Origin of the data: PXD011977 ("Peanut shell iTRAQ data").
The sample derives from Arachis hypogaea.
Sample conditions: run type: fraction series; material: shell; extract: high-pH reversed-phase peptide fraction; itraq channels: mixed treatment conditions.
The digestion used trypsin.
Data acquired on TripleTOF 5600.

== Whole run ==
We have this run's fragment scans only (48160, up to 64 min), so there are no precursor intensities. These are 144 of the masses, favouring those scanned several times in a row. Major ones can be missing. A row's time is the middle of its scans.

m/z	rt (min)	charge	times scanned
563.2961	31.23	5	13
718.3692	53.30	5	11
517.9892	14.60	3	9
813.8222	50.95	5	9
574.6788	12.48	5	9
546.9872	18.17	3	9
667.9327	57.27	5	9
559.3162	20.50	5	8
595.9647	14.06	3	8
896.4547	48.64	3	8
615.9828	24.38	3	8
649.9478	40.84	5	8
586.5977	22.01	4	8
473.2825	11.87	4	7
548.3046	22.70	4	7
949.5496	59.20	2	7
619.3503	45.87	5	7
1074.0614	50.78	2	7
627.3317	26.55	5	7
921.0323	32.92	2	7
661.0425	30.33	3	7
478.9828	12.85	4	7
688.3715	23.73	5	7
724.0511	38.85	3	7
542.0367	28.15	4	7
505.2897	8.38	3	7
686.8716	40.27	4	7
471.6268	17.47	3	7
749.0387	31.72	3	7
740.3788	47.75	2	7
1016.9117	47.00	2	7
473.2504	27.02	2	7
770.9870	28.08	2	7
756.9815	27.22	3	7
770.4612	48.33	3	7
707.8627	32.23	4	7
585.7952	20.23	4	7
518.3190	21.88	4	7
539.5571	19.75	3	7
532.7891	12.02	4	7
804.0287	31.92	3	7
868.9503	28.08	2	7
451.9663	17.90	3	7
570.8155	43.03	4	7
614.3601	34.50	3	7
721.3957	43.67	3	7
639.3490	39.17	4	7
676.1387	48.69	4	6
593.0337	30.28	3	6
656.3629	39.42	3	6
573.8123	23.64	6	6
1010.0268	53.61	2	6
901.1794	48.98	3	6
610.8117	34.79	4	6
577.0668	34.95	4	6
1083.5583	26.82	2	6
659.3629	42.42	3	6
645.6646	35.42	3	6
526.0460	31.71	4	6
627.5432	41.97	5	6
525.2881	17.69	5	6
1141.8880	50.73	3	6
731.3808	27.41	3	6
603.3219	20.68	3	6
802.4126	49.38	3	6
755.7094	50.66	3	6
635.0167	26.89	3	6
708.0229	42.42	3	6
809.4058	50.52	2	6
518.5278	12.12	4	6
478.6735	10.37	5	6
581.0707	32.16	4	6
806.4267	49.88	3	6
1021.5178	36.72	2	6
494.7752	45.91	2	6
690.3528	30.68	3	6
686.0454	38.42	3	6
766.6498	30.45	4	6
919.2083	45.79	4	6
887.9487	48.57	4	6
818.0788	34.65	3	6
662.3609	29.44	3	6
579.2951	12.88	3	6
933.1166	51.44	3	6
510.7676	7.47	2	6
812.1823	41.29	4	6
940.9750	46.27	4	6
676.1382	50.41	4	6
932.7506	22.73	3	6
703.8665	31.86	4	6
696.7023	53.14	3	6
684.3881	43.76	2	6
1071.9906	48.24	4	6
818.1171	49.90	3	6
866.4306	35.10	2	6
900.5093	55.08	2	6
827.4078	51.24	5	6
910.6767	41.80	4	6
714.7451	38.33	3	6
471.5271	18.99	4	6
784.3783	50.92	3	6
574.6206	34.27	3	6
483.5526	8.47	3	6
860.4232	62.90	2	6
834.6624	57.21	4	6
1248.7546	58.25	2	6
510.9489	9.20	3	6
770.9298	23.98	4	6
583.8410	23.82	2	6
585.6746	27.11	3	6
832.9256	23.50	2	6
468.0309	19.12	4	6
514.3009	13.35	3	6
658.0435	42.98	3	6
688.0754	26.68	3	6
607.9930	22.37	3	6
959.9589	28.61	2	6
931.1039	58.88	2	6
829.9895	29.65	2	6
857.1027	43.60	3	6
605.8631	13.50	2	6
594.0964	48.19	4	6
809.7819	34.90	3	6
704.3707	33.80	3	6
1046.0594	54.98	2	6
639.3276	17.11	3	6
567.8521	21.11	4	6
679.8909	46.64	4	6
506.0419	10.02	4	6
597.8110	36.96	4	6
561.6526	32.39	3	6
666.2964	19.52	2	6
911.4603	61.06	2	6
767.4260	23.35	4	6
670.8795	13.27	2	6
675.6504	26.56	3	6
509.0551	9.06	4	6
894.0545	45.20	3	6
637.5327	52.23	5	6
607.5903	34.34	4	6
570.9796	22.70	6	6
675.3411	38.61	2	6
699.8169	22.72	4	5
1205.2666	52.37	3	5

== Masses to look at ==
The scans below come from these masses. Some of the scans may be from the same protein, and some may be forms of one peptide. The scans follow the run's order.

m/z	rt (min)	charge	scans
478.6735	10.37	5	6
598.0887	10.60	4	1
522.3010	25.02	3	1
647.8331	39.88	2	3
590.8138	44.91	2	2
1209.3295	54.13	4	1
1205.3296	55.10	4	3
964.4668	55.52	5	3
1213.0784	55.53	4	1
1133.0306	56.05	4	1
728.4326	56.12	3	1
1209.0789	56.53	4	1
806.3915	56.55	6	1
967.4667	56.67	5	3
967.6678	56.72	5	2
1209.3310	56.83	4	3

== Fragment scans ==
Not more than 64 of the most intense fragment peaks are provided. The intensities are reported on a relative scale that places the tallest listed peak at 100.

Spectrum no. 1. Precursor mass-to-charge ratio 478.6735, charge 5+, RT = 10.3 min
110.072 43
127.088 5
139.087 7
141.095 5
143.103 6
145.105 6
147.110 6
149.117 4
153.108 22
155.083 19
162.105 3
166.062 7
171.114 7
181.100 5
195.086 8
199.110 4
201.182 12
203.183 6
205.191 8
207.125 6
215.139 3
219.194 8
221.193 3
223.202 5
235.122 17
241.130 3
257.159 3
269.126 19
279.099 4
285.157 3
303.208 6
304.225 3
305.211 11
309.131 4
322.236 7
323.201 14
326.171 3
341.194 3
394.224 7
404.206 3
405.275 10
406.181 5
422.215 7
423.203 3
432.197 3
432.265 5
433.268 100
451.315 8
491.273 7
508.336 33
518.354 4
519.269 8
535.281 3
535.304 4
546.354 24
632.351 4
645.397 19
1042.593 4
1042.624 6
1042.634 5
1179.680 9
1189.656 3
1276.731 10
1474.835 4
Identified fragments: 451.32 is y1 +K(+304.21), 508.34 is y2 +G, 645.40 is y3 +H, 323.20 is y3 2+, 1042.63 is y8, 1179.68 is y9 +H, 1276.73 is y10 +P, 1474.84 is y12 +PT, 433.27 is b1 +(+304.21)-Q, 546.35 is b2 +L, 405.28 is a1, 518.35 is a2, 195.09 is internal HG, 215.14 is internal LT, 309.13 is internal HGGG, 406.18 is internal PHGGG, 110.07 is immonium H, 305.21 is cleaved tag
Best candidate: (+304.21)-QLTPGNPTPHGGGLIHGK(+304.21)
Posterior probability: 99%

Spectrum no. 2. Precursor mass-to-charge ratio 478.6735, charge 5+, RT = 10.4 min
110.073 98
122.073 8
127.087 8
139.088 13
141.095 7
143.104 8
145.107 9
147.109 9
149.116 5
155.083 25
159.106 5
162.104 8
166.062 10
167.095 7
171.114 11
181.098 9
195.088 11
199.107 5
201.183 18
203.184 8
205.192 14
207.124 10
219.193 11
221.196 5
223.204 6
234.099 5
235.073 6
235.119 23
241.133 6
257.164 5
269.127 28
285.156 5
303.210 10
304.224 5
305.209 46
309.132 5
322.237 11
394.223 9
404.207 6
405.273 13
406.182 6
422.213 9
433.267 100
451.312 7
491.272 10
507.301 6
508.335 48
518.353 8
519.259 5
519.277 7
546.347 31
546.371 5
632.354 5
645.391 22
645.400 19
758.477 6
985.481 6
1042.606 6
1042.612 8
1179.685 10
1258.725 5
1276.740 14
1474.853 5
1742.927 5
The same precursor as scan 1 and at about the same time. Recurring here: scan 1's b2, y1, y2, y3, y8, y9, y10 and y12.
Identified fragments: 451.31 is y1 +K(+304.21), 508.34 is y2 +G, 645.40 is y3 +H, 758.48 is y4 +I, 1042.61 is y8, 1179.69 is y9 +H, 1276.74 is y10 +P, 1474.85 is y12 +PT, 1742.93 is y15 +PGN, 433.27 is b1 +(+304.21)-Q, 546.35 is b2 +L, 405.27 is a1, 518.35 is a2, 195.09 is internal HG, 199.11 is internal TP, 207.12 is internal PH-CO, 235.12 is internal PH, 285.16 is internal GGGL, 406.18 is internal PHGGG, 519.26 is internal PHGGGL, 110.07 is immonium H, 305.21 is cleaved tag
Best candidate: (+304.21)-QLTPGNPTPHGGGLIHGK(+304.21)
Posterior probability: 99%

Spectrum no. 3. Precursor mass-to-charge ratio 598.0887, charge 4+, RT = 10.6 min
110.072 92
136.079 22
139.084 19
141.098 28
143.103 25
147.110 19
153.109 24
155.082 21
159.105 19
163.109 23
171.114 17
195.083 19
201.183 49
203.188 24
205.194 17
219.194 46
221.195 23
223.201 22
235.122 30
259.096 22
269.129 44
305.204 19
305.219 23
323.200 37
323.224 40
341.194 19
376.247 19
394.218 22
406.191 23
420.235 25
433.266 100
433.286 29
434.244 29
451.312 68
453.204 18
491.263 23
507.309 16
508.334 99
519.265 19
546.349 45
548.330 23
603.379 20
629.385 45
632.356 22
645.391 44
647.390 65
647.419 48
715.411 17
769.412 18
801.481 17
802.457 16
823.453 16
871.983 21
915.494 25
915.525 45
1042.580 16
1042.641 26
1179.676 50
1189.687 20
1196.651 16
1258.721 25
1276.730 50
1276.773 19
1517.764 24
The same neutral mass as scan 1, at another charge and at about the same time. Recurring here: that scan's b1, b2, y1, y2, y3, y3 2+, y9 and y10.
Identified fragments: 451.31 is y1 +K(+304.21), 508.33 is y2 +G, 645.39 is y3 +H, 323.20 is y3 2+, 1179.68 is y9, 1276.73 is y10 +P, 823.45 is y14 2+, 871.98 is y15 2+ +P, 433.27 is b1 +(+304.21)-Q, 546.35 is b2 +L, 647.39 is b3 +T, 629.39 is b3-H2O, 519.27 is internal PHGGGL, 110.07 is immonium H
Best candidate: (+304.21)-QLTPGNPTPHGGGLIHGK(+304.21)
Posterior probability: 99%

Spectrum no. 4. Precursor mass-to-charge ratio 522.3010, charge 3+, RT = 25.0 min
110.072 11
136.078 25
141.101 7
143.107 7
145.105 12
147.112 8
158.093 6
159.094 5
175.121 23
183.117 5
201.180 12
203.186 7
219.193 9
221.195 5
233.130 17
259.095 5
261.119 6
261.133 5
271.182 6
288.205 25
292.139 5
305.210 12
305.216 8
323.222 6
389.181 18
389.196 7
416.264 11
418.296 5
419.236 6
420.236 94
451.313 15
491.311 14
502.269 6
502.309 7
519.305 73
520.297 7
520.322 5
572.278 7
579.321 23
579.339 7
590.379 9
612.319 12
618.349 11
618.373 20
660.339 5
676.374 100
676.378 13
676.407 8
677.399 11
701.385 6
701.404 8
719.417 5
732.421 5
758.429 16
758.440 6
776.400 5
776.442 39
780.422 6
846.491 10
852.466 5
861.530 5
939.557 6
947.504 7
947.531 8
Identified fragments: 175.12 is y1 +R, 288.21 is y2 +I, 416.26 is y3 +Q, 579.32 is y4 +Y, 676.38 is y5 +P, 846.49 is y7 +GI, 947.53 is y8 +T, 420.24 is b1 +(+304.21)-D, 519.31 is b2 +V, 618.37 is b3 +V, 719.42 is b4 +T, 776.44 is b5 +G, 158.09 is y1-NH3, 701.40 is b4-H2O, 758.44 is b5-H2O, 491.31 is a2, 590.38 is a3, 389.18 is internal PYQ, 136.08 is immonium Y, 305.21 is cleaved tag
Best candidate: (+304.21)-DVVTGIPYQIR
Posterior probability: 99%

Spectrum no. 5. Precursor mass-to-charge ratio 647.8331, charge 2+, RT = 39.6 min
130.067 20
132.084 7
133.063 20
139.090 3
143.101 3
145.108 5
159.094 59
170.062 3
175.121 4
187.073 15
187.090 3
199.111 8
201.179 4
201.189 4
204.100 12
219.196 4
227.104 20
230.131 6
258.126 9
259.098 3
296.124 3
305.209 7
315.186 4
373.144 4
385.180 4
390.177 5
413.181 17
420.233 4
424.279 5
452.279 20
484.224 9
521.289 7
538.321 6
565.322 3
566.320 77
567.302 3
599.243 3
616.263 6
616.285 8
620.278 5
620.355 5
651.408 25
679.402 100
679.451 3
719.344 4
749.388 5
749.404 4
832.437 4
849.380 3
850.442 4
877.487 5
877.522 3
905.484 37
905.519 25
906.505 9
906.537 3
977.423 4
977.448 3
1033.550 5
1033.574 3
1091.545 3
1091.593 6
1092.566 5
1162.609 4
Identified fragments: 133.06 is y1 +N, 204.10 is y2 +A, 390.18 is y3 +W, 616.26 is y5 +PE, 452.28 is b1 +(+304.21)-F, 566.32 is b2 +N, 679.40 is b3 +I, 905.52 is b5 +PE, 1091.59 is b6 +W, 1162.61 is b7 +A, 187.07 is y2-NH3, 373.14 is y3-NH3, 599.24 is y5-NH3, 424.28 is a1, 538.32 is a2, 651.41 is a3, 227.10 is internal PE, 413.18 is internal PEW, 159.09 is immonium W
Best candidate: (+304.21)-FNIPEWAN
Posterior probability: 95%

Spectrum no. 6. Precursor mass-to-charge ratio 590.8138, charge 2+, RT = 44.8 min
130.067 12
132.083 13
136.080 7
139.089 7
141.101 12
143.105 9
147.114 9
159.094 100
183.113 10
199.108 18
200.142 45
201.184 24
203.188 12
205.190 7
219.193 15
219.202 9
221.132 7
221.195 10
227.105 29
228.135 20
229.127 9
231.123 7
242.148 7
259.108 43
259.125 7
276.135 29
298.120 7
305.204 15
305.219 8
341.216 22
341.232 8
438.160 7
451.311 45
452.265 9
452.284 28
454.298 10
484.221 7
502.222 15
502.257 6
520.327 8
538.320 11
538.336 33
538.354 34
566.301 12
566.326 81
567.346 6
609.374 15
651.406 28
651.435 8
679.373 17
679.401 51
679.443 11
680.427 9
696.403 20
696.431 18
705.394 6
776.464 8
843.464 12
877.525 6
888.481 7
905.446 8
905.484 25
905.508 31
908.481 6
Against scan 5, this peptide measures about 114.04 Da lighter. Shared peaks include scan 5's b1, b2 and b5. Shifted by that mass: scan 5's y3 to 276.14 (y2 here).
Identified fragments: 276.14 is y2 +WA, 452.28 is b1 +(+304.21)-F, 566.33 is b2 +N, 776.46 is b4 +IP, 905.51 is b5 +E, 484.22 is y4-H2O, 888.48 is b5-NH3, 538.34 is a2, 159.09 is immonium W
Best candidate: (+304.21)-FNIPEWA
Posterior probability: 98%

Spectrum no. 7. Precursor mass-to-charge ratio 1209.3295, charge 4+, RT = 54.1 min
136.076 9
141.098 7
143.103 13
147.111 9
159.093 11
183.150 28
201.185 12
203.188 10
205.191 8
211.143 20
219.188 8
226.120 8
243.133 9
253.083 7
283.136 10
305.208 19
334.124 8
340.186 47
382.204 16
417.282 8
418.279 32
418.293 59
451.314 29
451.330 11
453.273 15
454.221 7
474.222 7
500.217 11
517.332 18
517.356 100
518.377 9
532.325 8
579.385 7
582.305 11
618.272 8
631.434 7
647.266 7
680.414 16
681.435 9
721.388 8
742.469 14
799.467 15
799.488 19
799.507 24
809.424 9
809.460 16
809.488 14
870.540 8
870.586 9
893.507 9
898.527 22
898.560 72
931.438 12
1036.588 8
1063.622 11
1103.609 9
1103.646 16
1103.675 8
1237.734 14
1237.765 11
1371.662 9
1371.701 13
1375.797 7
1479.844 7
Identified fragments: 451.31 is y1 +K(+304.21), 579.39 is y2 +Q, 680.41 is y3 +T, 809.46 is y4 +E, 1036.59 is y6 +NI, 1371.70 is y9 +YGD, 418.29 is b1 +(+304.21)-I, 517.36 is b2 +V, 742.47 is b4 +PQ, 799.51 is b5 +G, 898.56 is b6 +V, 1237.73 is b9 +PLE, 1479.84 is b11 +IE, 453.27 is y5-NH3 2+, 211.14 is internal PL, 243.13 is internal LE, 283.14 is internal PQG, 340.19 is internal PLE, 382.20 is internal VPQG, 500.22 is internal PLEC(+57.02), 582.31 is internal PLEIE, 136.08 is immonium Y, 159.09 is immonium W, 305.21 is cleaved tag
Best candidate: (+304.21)-IVPQGVPLEIEFSDENPLEC(+57.02)ASSSQWM(+15.99)VYGDNIETQK(+304.21)
Posterior probability: 90%

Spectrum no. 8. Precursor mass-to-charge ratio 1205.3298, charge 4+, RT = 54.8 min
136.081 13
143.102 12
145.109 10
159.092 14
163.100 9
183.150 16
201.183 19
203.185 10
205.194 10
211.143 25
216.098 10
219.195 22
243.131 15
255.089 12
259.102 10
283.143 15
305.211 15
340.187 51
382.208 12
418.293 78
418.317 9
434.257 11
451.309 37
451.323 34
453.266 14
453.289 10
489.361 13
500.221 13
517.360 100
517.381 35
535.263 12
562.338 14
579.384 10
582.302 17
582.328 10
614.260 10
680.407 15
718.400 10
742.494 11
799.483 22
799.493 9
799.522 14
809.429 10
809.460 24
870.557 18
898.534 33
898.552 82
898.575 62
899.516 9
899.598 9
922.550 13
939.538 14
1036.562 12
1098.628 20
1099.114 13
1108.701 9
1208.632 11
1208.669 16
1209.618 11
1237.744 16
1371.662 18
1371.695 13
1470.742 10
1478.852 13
Relative to scan 7, this peptide measures about 16.00 Da lighter. The peaks in common include that scan's b2, b5, b6, b9, y1, y2, y4 and y9.
Identified fragments: 451.32 is y1 +K(+304.21), 579.38 is y2 +Q, 809.46 is y4 +ET, 922.55 is y5 +I, 1208.63 is y8 +GDN, 1371.70 is y9 +Y, 418.29 is b1 +(+304.21)-I, 517.36 is b2 +V, 799.49 is b5 +PQG, 898.58 is b6 +V, 1108.70 is b8 +PL, 1237.74 is b9 +E, 453.27 is y5-NH3 2+, 489.36 is a2, 340.19 is internal PLE, 382.21 is internal VPQG, 159.09 is immonium W, 305.21 is cleaved tag
Best candidate: (+304.21)-IVPQGVPLEIEFSDENPLEC(+57.02)ASSSQWMVYGDNIETQK(+304.21)
Posterior probability: 90%

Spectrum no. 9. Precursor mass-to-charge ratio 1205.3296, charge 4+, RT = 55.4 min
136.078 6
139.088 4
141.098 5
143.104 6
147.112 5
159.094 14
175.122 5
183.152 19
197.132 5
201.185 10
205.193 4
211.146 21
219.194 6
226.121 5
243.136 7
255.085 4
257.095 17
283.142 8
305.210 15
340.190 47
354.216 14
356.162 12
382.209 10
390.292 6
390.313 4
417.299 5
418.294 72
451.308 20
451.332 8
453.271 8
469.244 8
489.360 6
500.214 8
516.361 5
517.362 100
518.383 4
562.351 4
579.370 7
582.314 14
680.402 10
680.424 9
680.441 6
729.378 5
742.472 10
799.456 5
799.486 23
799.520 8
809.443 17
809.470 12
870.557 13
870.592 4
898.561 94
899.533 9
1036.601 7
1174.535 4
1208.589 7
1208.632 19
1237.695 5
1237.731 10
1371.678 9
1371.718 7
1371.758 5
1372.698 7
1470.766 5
The same precursor as scan 8. Shared peaks include that scan's b2, b5, b6, b9, y2, y4, y8 and y9.
Identified fragments: 451.31 is y1 +K(+304.21), 579.37 is y2 +Q, 680.42 is y3 +T, 809.47 is y4 +E, 1036.60 is y6 +NI, 1208.63 is y8 +GD, 1371.72 is y9 +Y, 1470.77 is y10 +V, 418.29 is b1 +(+304.21)-I, 517.36 is b2 +V, 742.47 is b4 +PQ, 799.49 is b5 +G, 898.56 is b6 +V, 1237.73 is b9 +PLE, 562.35 is y2-NH3, 453.27 is y5-NH3 2+, 390.29 is a1, 489.36 is a2, 382.21 is internal VPQG, 500.21 is internal PLEC(+57.02), 582.31 is internal PLEIE, 729.38 is internal PLEIEF, 136.08 is immonium Y, 159.09 is immonium W, 305.21 is cleaved tag
Best candidate: (+304.21)-IVPQGVPLEIEFSDENPLEC(+57.02)ASSSQWMVYGDNIETQK(+304.21)
Posterior probability: 90%

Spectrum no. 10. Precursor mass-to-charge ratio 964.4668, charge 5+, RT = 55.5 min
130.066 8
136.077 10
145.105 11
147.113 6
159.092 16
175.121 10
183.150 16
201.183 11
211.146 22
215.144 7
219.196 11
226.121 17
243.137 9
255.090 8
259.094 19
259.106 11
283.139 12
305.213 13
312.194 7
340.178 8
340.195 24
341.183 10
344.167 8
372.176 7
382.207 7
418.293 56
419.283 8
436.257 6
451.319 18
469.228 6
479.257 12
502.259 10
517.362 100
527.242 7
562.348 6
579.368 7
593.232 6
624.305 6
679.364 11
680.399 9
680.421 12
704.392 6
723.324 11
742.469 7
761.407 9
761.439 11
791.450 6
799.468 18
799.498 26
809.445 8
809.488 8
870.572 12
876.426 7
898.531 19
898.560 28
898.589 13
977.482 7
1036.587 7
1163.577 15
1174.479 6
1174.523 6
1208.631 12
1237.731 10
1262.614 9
The same neutral mass as scan 8, in a different charge state. The peaks in common include that scan's b1, b2, b5, b6, b9, y1 and y8.
Identified fragments: 451.32 is y1 +K(+304.21), 579.37 is y2 +Q, 680.42 is y3 +T, 1036.59 is y6 +NIE, 1208.63 is y8 +GD, 418.29 is b1 +(+304.21)-I, 517.36 is b2 +V, 742.47 is b4 +PQ, 799.50 is b5 +G, 898.56 is b6 +V, 1237.73 is b9 +PLE, 562.35 is y2-NH3, 791.45 is y4-H2O, 283.14 is internal PQG, 372.18 is internal EIE, 382.21 is internal VPQG, 479.26 is internal PQGVP, 136.08 is immonium Y, 159.09 is immonium W, 305.21 is cleaved tag
Best candidate: (+304.21)-IVPQGVPLEIEFSDENPLEC(+57.02)ASSSQWMVYGDNIETQK(+304.21)
Posterior probability: 90%

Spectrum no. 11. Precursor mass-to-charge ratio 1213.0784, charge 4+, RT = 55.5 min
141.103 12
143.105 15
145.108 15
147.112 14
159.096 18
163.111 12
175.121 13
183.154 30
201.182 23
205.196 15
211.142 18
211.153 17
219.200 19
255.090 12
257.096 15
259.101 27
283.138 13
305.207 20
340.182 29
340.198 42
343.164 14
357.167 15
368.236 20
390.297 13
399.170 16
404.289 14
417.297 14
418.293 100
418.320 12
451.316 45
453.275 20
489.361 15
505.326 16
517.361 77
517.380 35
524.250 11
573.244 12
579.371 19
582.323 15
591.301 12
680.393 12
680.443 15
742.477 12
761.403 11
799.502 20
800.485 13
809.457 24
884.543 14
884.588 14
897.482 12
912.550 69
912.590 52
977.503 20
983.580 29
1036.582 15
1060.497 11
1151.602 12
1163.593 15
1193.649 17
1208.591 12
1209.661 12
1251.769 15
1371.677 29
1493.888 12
Identified fragments: 451.32 is y1 +K(+304.21), 579.37 is y2 +Q, 809.46 is y4 +ET, 1036.58 is y6 +NI, 1151.60 is y7 +D, 1371.68 is y9 +YG, 418.29 is b1 +(+304.21)-I, 517.36 is b2 +V, 742.48 is b4 +PQ, 799.50 is b5 +G, 912.59 is b6 +I, 1251.77 is b9 +PLE, 1493.89 is b11 +IE, 390.30 is a1, 489.36 is a2, 884.59 is a6, 1208.59 is parent-H2O 4+, 283.14 is internal PQG, 340.18 is internal PLE
Best candidate: (+304.21)-IVPQGIPLEIEFSDENPLEC(+57.02)ASSSEWM(+15.99)VYGDNIETQK(+304.21)
Posterior probability: 90%

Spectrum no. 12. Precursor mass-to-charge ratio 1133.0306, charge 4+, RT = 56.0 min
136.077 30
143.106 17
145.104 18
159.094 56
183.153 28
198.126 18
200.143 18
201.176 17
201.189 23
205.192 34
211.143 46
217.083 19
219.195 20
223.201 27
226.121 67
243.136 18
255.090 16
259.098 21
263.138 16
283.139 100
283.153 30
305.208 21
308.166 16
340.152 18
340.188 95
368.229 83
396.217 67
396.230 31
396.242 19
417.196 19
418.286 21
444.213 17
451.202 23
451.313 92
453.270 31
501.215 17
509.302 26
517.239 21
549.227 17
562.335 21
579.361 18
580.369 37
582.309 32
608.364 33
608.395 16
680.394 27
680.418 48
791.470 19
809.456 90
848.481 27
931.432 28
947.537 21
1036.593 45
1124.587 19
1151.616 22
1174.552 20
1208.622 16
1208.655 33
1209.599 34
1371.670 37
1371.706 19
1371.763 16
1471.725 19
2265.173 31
Against scan 11, the neutral mass is about 320.19 Da lighter. The peaks in common include that scan's y1, y4, y6, y7 and y9.
Identified fragments: 451.31 is y1 +K(+304.21), 680.42 is y3 +TQ, 809.46 is y4 +E, 1036.59 is y6 +NI, 1151.62 is y7 +D, 1208.66 is y8 +G, 1371.71 is y9 +Y, 608.36 is b6, 947.54 is b9 +PLE, 562.34 is y2-NH3, 791.47 is y4-H2O, 396.23 is y4-H2O 2+, 453.27 is y5-NH3 2+, 283.14 is internal PQG, 582.31 is internal PLEIE, 136.08 is immonium Y, 159.09 is immonium W, 305.21 is cleaved tag
Best candidate: IVPQGIPLEIEFSDENPLEC(+57.02)ASSSEWMVYGDNIETQK(+304.21)
Posterior probability: 60%

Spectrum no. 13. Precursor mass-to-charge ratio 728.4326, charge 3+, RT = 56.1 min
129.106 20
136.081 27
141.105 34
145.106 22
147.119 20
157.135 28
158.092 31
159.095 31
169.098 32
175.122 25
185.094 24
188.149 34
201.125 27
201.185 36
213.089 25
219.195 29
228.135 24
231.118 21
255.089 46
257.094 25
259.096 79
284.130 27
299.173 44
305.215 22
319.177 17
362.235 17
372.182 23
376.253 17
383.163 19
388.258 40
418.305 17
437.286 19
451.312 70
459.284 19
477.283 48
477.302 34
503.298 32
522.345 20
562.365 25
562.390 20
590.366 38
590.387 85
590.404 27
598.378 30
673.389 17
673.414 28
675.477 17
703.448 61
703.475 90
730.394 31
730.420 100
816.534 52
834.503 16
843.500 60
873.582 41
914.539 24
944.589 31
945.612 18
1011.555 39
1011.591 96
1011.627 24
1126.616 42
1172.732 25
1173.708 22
Identified fragments: 175.12 is y1 +R, 319.18 is y3 +SG, 503.30 is y5 +AI, 673.39 is y7 +GI, 730.42 is y8 +G, 843.50 is y9 +I, 914.54 is y10 +A, 1011.59 is y11 +P, 1126.62 is y12 +D, 477.30 is b2 +(+304.21)-TA, 590.39 is b3 +L, 703.48 is b4 +L, 816.53 is b5 +L, 873.58 is b6 +G, 944.59 is b7 +A, 1172.73 is b9 +ID, 158.09 is y1-NH3, 598.38 is y6-H2O, 459.28 is b2-H2O, 562.39 is a3, 675.48 is a4, 228.14 is internal IGG, 299.17 is internal AIGG, 305.22 is cleaved tag
Best candidate: (+304.21)-TALLLGAIDPAIGGIAISGR
Posterior probability: 99%

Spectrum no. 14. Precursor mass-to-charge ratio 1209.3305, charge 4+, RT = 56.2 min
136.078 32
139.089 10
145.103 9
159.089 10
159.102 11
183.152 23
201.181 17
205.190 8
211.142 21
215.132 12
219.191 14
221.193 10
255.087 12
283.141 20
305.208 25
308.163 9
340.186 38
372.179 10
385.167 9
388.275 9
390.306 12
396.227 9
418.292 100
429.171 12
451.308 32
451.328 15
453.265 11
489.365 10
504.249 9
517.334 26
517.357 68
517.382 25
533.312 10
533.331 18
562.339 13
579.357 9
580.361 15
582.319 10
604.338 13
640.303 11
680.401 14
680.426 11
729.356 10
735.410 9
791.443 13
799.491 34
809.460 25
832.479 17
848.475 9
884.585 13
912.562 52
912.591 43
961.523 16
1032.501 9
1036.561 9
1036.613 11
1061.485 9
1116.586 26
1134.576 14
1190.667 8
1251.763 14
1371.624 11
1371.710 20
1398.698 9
Identified fragments: 680.43 is y3 +TQK(+304.21), 809.46 is y4 +E, 1036.61 is y6 +NI, 1371.71 is y9 +YGD, 418.29 is b1 +(+304.21)-I, 517.36 is b2 +V, 799.49 is b5 +PQG, 912.59 is b6 +I, 1251.76 is b9 +PLE, 791.44 is y4-H2O, 396.23 is y4-H2O 2+, 453.27 is y5-NH3 2+, 1134.58 is y7-NH3, 390.31 is a1, 489.37 is a2, 884.59 is a6, 283.14 is internal PQG, 340.19 is internal PLE, 372.18 is internal EIE, 136.08 is immonium Y, 159.09 is immonium W
Best candidate: (+304.21)-IVPQGIPLEIEFSDENPLEC(+57.02)ASSSEWMVYGDNIETQK(+304.21) with an M+1 precursor
Posterior probability: 90%

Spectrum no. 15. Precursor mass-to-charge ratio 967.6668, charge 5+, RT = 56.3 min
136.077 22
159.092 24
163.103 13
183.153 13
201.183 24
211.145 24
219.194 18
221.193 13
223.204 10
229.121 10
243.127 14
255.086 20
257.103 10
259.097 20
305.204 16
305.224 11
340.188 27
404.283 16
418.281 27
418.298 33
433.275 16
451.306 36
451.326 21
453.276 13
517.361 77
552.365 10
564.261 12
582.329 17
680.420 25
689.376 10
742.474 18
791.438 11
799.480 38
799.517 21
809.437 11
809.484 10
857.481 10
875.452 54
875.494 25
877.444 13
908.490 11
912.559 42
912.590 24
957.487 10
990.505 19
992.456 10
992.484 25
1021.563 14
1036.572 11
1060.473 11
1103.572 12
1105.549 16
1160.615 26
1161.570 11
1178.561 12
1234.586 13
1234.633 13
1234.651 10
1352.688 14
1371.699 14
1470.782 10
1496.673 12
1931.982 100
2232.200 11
Identified fragments: 451.33 is y1 +K(+304.21), 680.42 is y3 +TQ, 1371.70 is y9, 1470.78 is y10 +V, 418.30 is b1 +(+304.21)-I, 517.36 is b2 +V, 742.47 is b4 +PQ, 912.59 is b6 +GI, 340.19 is internal PLE, 136.08 is immonium Y, 159.09 is immonium W
Best candidate: (+304.21)-IVPQGIPLEIEFSDENPLEC(+57.02)ASSSEWMVYGDNIETQK(+304.21) with an M+1 precursor
Posterior probability: 30%
Next best: (+304.21)-IVPQGVPLEIEFSDENPLEC(+57.02)ASSSQWM(+15.99)VYGDNIETQK(+304.21) - 30%
The fragments do not clearly separate these candidates.

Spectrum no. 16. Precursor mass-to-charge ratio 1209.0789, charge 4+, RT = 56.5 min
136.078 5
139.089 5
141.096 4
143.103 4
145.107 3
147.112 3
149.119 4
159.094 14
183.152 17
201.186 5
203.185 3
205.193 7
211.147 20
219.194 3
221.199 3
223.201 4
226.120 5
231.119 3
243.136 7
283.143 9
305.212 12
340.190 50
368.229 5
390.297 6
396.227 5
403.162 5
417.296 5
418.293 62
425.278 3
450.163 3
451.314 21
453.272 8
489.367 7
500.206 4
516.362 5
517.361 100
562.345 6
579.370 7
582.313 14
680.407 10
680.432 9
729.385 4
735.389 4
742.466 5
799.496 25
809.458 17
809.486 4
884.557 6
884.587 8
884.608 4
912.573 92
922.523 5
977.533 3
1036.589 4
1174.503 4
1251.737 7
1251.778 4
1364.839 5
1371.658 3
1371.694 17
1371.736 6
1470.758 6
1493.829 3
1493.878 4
Relative to scan 11, this peptide measures about 16.00 Da lighter. Recurring here: scan 11's b5, b6, b11, y1, y2, y4, y6 and y9.
Identified fragments: 451.31 is y1 +K(+304.21), 579.37 is y2 +Q, 809.46 is y4 +ET, 1036.59 is y6 +NI, 1371.69 is y9 +YGD, 1470.76 is y10 +V, 418.29 is b1 +(+304.21)-I, 517.36 is b2 +V, 742.47 is b4 +PQ, 799.50 is b5 +G, 912.57 is b6 +I, 1251.74 is b9 +PLE, 1364.84 is b10 +I, 1493.88 is b11 +E, 562.35 is y2-NH3, 396.23 is y4-H2O 2+, 390.30 is a1, 489.37 is a2, 403.16 is internal LEC(+57.02), 582.31 is internal PLEIE, 305.21 is cleaved tag
Best candidate: (+304.21)-IVPQGIPLEIEFSDENPLEC(+57.02)ASSSEWMVYGDNIETQK(+304.21)
Posterior probability: 90%

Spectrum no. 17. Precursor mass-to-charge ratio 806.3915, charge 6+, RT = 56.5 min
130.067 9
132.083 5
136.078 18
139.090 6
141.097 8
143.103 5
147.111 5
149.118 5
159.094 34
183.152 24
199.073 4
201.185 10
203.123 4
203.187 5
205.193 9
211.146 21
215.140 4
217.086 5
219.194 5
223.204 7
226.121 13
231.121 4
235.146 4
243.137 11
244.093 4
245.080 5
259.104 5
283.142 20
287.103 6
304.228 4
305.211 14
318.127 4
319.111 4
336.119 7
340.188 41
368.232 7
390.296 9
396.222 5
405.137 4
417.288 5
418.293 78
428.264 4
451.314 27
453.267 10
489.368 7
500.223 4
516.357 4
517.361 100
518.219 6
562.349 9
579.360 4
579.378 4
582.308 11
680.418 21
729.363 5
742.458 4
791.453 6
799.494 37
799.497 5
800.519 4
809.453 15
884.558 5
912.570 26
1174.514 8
Same neutral mass as scan 16, in a different charge state and at about the same time. Shared peaks include scan 16's b1, b2, b4, b5, b6, y1, y2 and y4.
Identified fragments: 451.31 is y1 +K(+304.21), 579.38 is y2 +Q, 680.42 is y3 +T, 809.45 is y4 +E, 418.29 is b1 +(+304.21)-I, 517.36 is b2 +V, 742.46 is b4 +PQ, 799.50 is b5 +G, 912.57 is b6 +I, 562.35 is y2-NH3, 791.45 is y4-H2O, 396.22 is y4-H2O 2+, 453.27 is y5-NH3 2+, 390.30 is a1, 489.37 is a2, 318.13 is internal WM, 582.31 is internal PLEIE, 136.08 is immonium Y, 159.09 is immonium W, 305.21 is cleaved tag
Best candidate: (+304.21)-IVPQGIPLEIEFSDENPLEC(+57.02)ASSSEWMVYGDNIETQK(+304.21)
Posterior probability: 60%

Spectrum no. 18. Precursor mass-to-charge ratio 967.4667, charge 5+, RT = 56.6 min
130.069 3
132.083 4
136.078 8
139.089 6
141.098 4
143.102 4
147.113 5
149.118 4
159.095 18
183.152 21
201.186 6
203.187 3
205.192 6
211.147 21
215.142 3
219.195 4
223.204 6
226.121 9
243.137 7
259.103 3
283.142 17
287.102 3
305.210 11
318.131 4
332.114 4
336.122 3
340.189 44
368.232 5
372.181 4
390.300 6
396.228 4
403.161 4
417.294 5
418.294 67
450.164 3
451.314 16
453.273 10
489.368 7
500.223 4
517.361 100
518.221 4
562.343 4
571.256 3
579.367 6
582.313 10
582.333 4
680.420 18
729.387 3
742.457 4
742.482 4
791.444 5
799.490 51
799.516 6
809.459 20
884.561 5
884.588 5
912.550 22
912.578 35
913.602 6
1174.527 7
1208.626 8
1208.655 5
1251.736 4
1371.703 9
The same neutral mass as scan 16, in a different charge state and at about the same time. The peaks in common include that scan's b4, b5, b6, b9, y1, y2, y4 and y9.
Identified fragments: 451.31 is y1 +K(+304.21), 579.37 is y2 +Q, 680.42 is y3 +T, 809.46 is y4 +E, 1208.66 is y8, 1371.70 is y9 +Y, 418.29 is b1 +(+304.21)-I, 517.36 is b2 +V, 742.48 is b4 +PQ, 799.49 is b5 +G, 912.58 is b6 +I, 1251.74 is b9 +PLE, 562.34 is y2-NH3, 791.44 is y4-H2O, 396.23 is y4-H2O 2+, 453.27 is y5-NH3 2+, 390.30 is a1, 489.37 is a2, 403.16 is internal LEC(+57.02), 582.31 is internal PLEIE, 136.08 is immonium Y, 305.21 is cleaved tag
Best candidate: (+304.21)-IVPQGIPLEIEFSDENPLEC(+57.02)ASSSEWMVYGDNIETQK(+304.21)
Posterior probability: 90%

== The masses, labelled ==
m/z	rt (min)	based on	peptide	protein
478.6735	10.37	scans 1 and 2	(+304.21)-QLTPGNPTPHGGGLIHGK(+304.21)	Uncharacterized protein (A0A444YYC7)
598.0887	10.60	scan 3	(+304.21)-QLTPGNPTPHGGGLIHGK(+304.21)	Uncharacterized protein (A0A444YYC7)
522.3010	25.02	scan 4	(+304.21)-DVVTGIPYQIR	Uncharacterized protein (A0A444YYC7)
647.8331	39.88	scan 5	(+304.21)-FNIPEWAN	Uncharacterized protein (A0A444YYC7)
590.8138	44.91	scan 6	(+304.21)-FNIPEWA	Uncharacterized protein (A0A444YYC7)
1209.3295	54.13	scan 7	(+304.21)-IVPQGVPLEIEFSDENPLEC(+57.02)ASSSQWM(+15.99)VYGDNIETQK(+304.21)	Uncharacterized protein (A0A444YYC7)
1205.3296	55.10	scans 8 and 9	(+304.21)-IVPQGVPLEIEFSDENPLEC(+57.02)ASSSQWMVYGDNIETQK(+304.21)	Uncharacterized protein (A0A444YYC7)
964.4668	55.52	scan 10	(+304.21)-IVPQGVPLEIEFSDENPLEC(+57.02)ASSSQWMVYGDNIETQK(+304.21)	Uncharacterized protein (A0A444YYC7)
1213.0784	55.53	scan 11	(+304.21)-IVPQGIPLEIEFSDENPLEC(+57.02)ASSSEWM(+15.99)VYGDNIETQK(+304.21)	a variant or close relative of Uncharacterized protein (A0A444YYC7)
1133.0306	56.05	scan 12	IVPQGIPLEIEFSDENPLEC(+57.02)ASSSEWMVYGDNIETQK(+304.21) (uncertain)	a variant or close relative of Uncharacterized protein (A0A444YYC7), if the peptide is right
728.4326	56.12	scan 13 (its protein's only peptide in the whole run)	(+304.21)-TALLLGAIDPAIGGIAISGR	Mg-protoporphyrin IX chelatase (A0A444Z872) (rests on one peptide)
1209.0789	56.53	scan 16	(+304.21)-IVPQGIPLEIEFSDENPLEC(+57.02)ASSSEWMVYGDNIETQK(+304.21)	a variant or close relative of Uncharacterized protein (A0A444YYC7)
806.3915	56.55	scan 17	(+304.21)-IVPQGIPLEIEFSDENPLEC(+57.02)ASSSEWMVYGDNIETQK(+304.21) (uncertain)	a variant or close relative of Uncharacterized protein (A0A444YYC7), if the peptide is right
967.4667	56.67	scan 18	(+304.21)-IVPQGIPLEIEFSDENPLEC(+57.02)ASSSEWMVYGDNIETQK(+304.21)	a variant or close relative of Uncharacterized protein (A0A444YYC7)
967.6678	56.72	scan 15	(+304.21)-IVPQGIPLEIEFSDENPLEC(+57.02)ASSSEWMVYGDNIETQK(+304.21) with an M+1 precursor (only a guess)	a variant or close relative of Uncharacterized protein (A0A444YYC7), if the peptide is right
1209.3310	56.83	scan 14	(+304.21)-IVPQGIPLEIEFSDENPLEC(+57.02)ASSSEWMVYGDNIETQK(+304.21) with an M+1 precursor	a variant or close relative of Uncharacterized protein (A0A444YYC7)

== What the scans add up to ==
- Scans 1, 2, 3, 4, 5, 6, 7, 8, 9, 10, 11, 14, 16 and 18: 6 peptides of Uncharacterized protein (Ahy_B05g074259, A0A444YYC7) or of its close relatives. Scans 12, 15 and 17 may belong here too.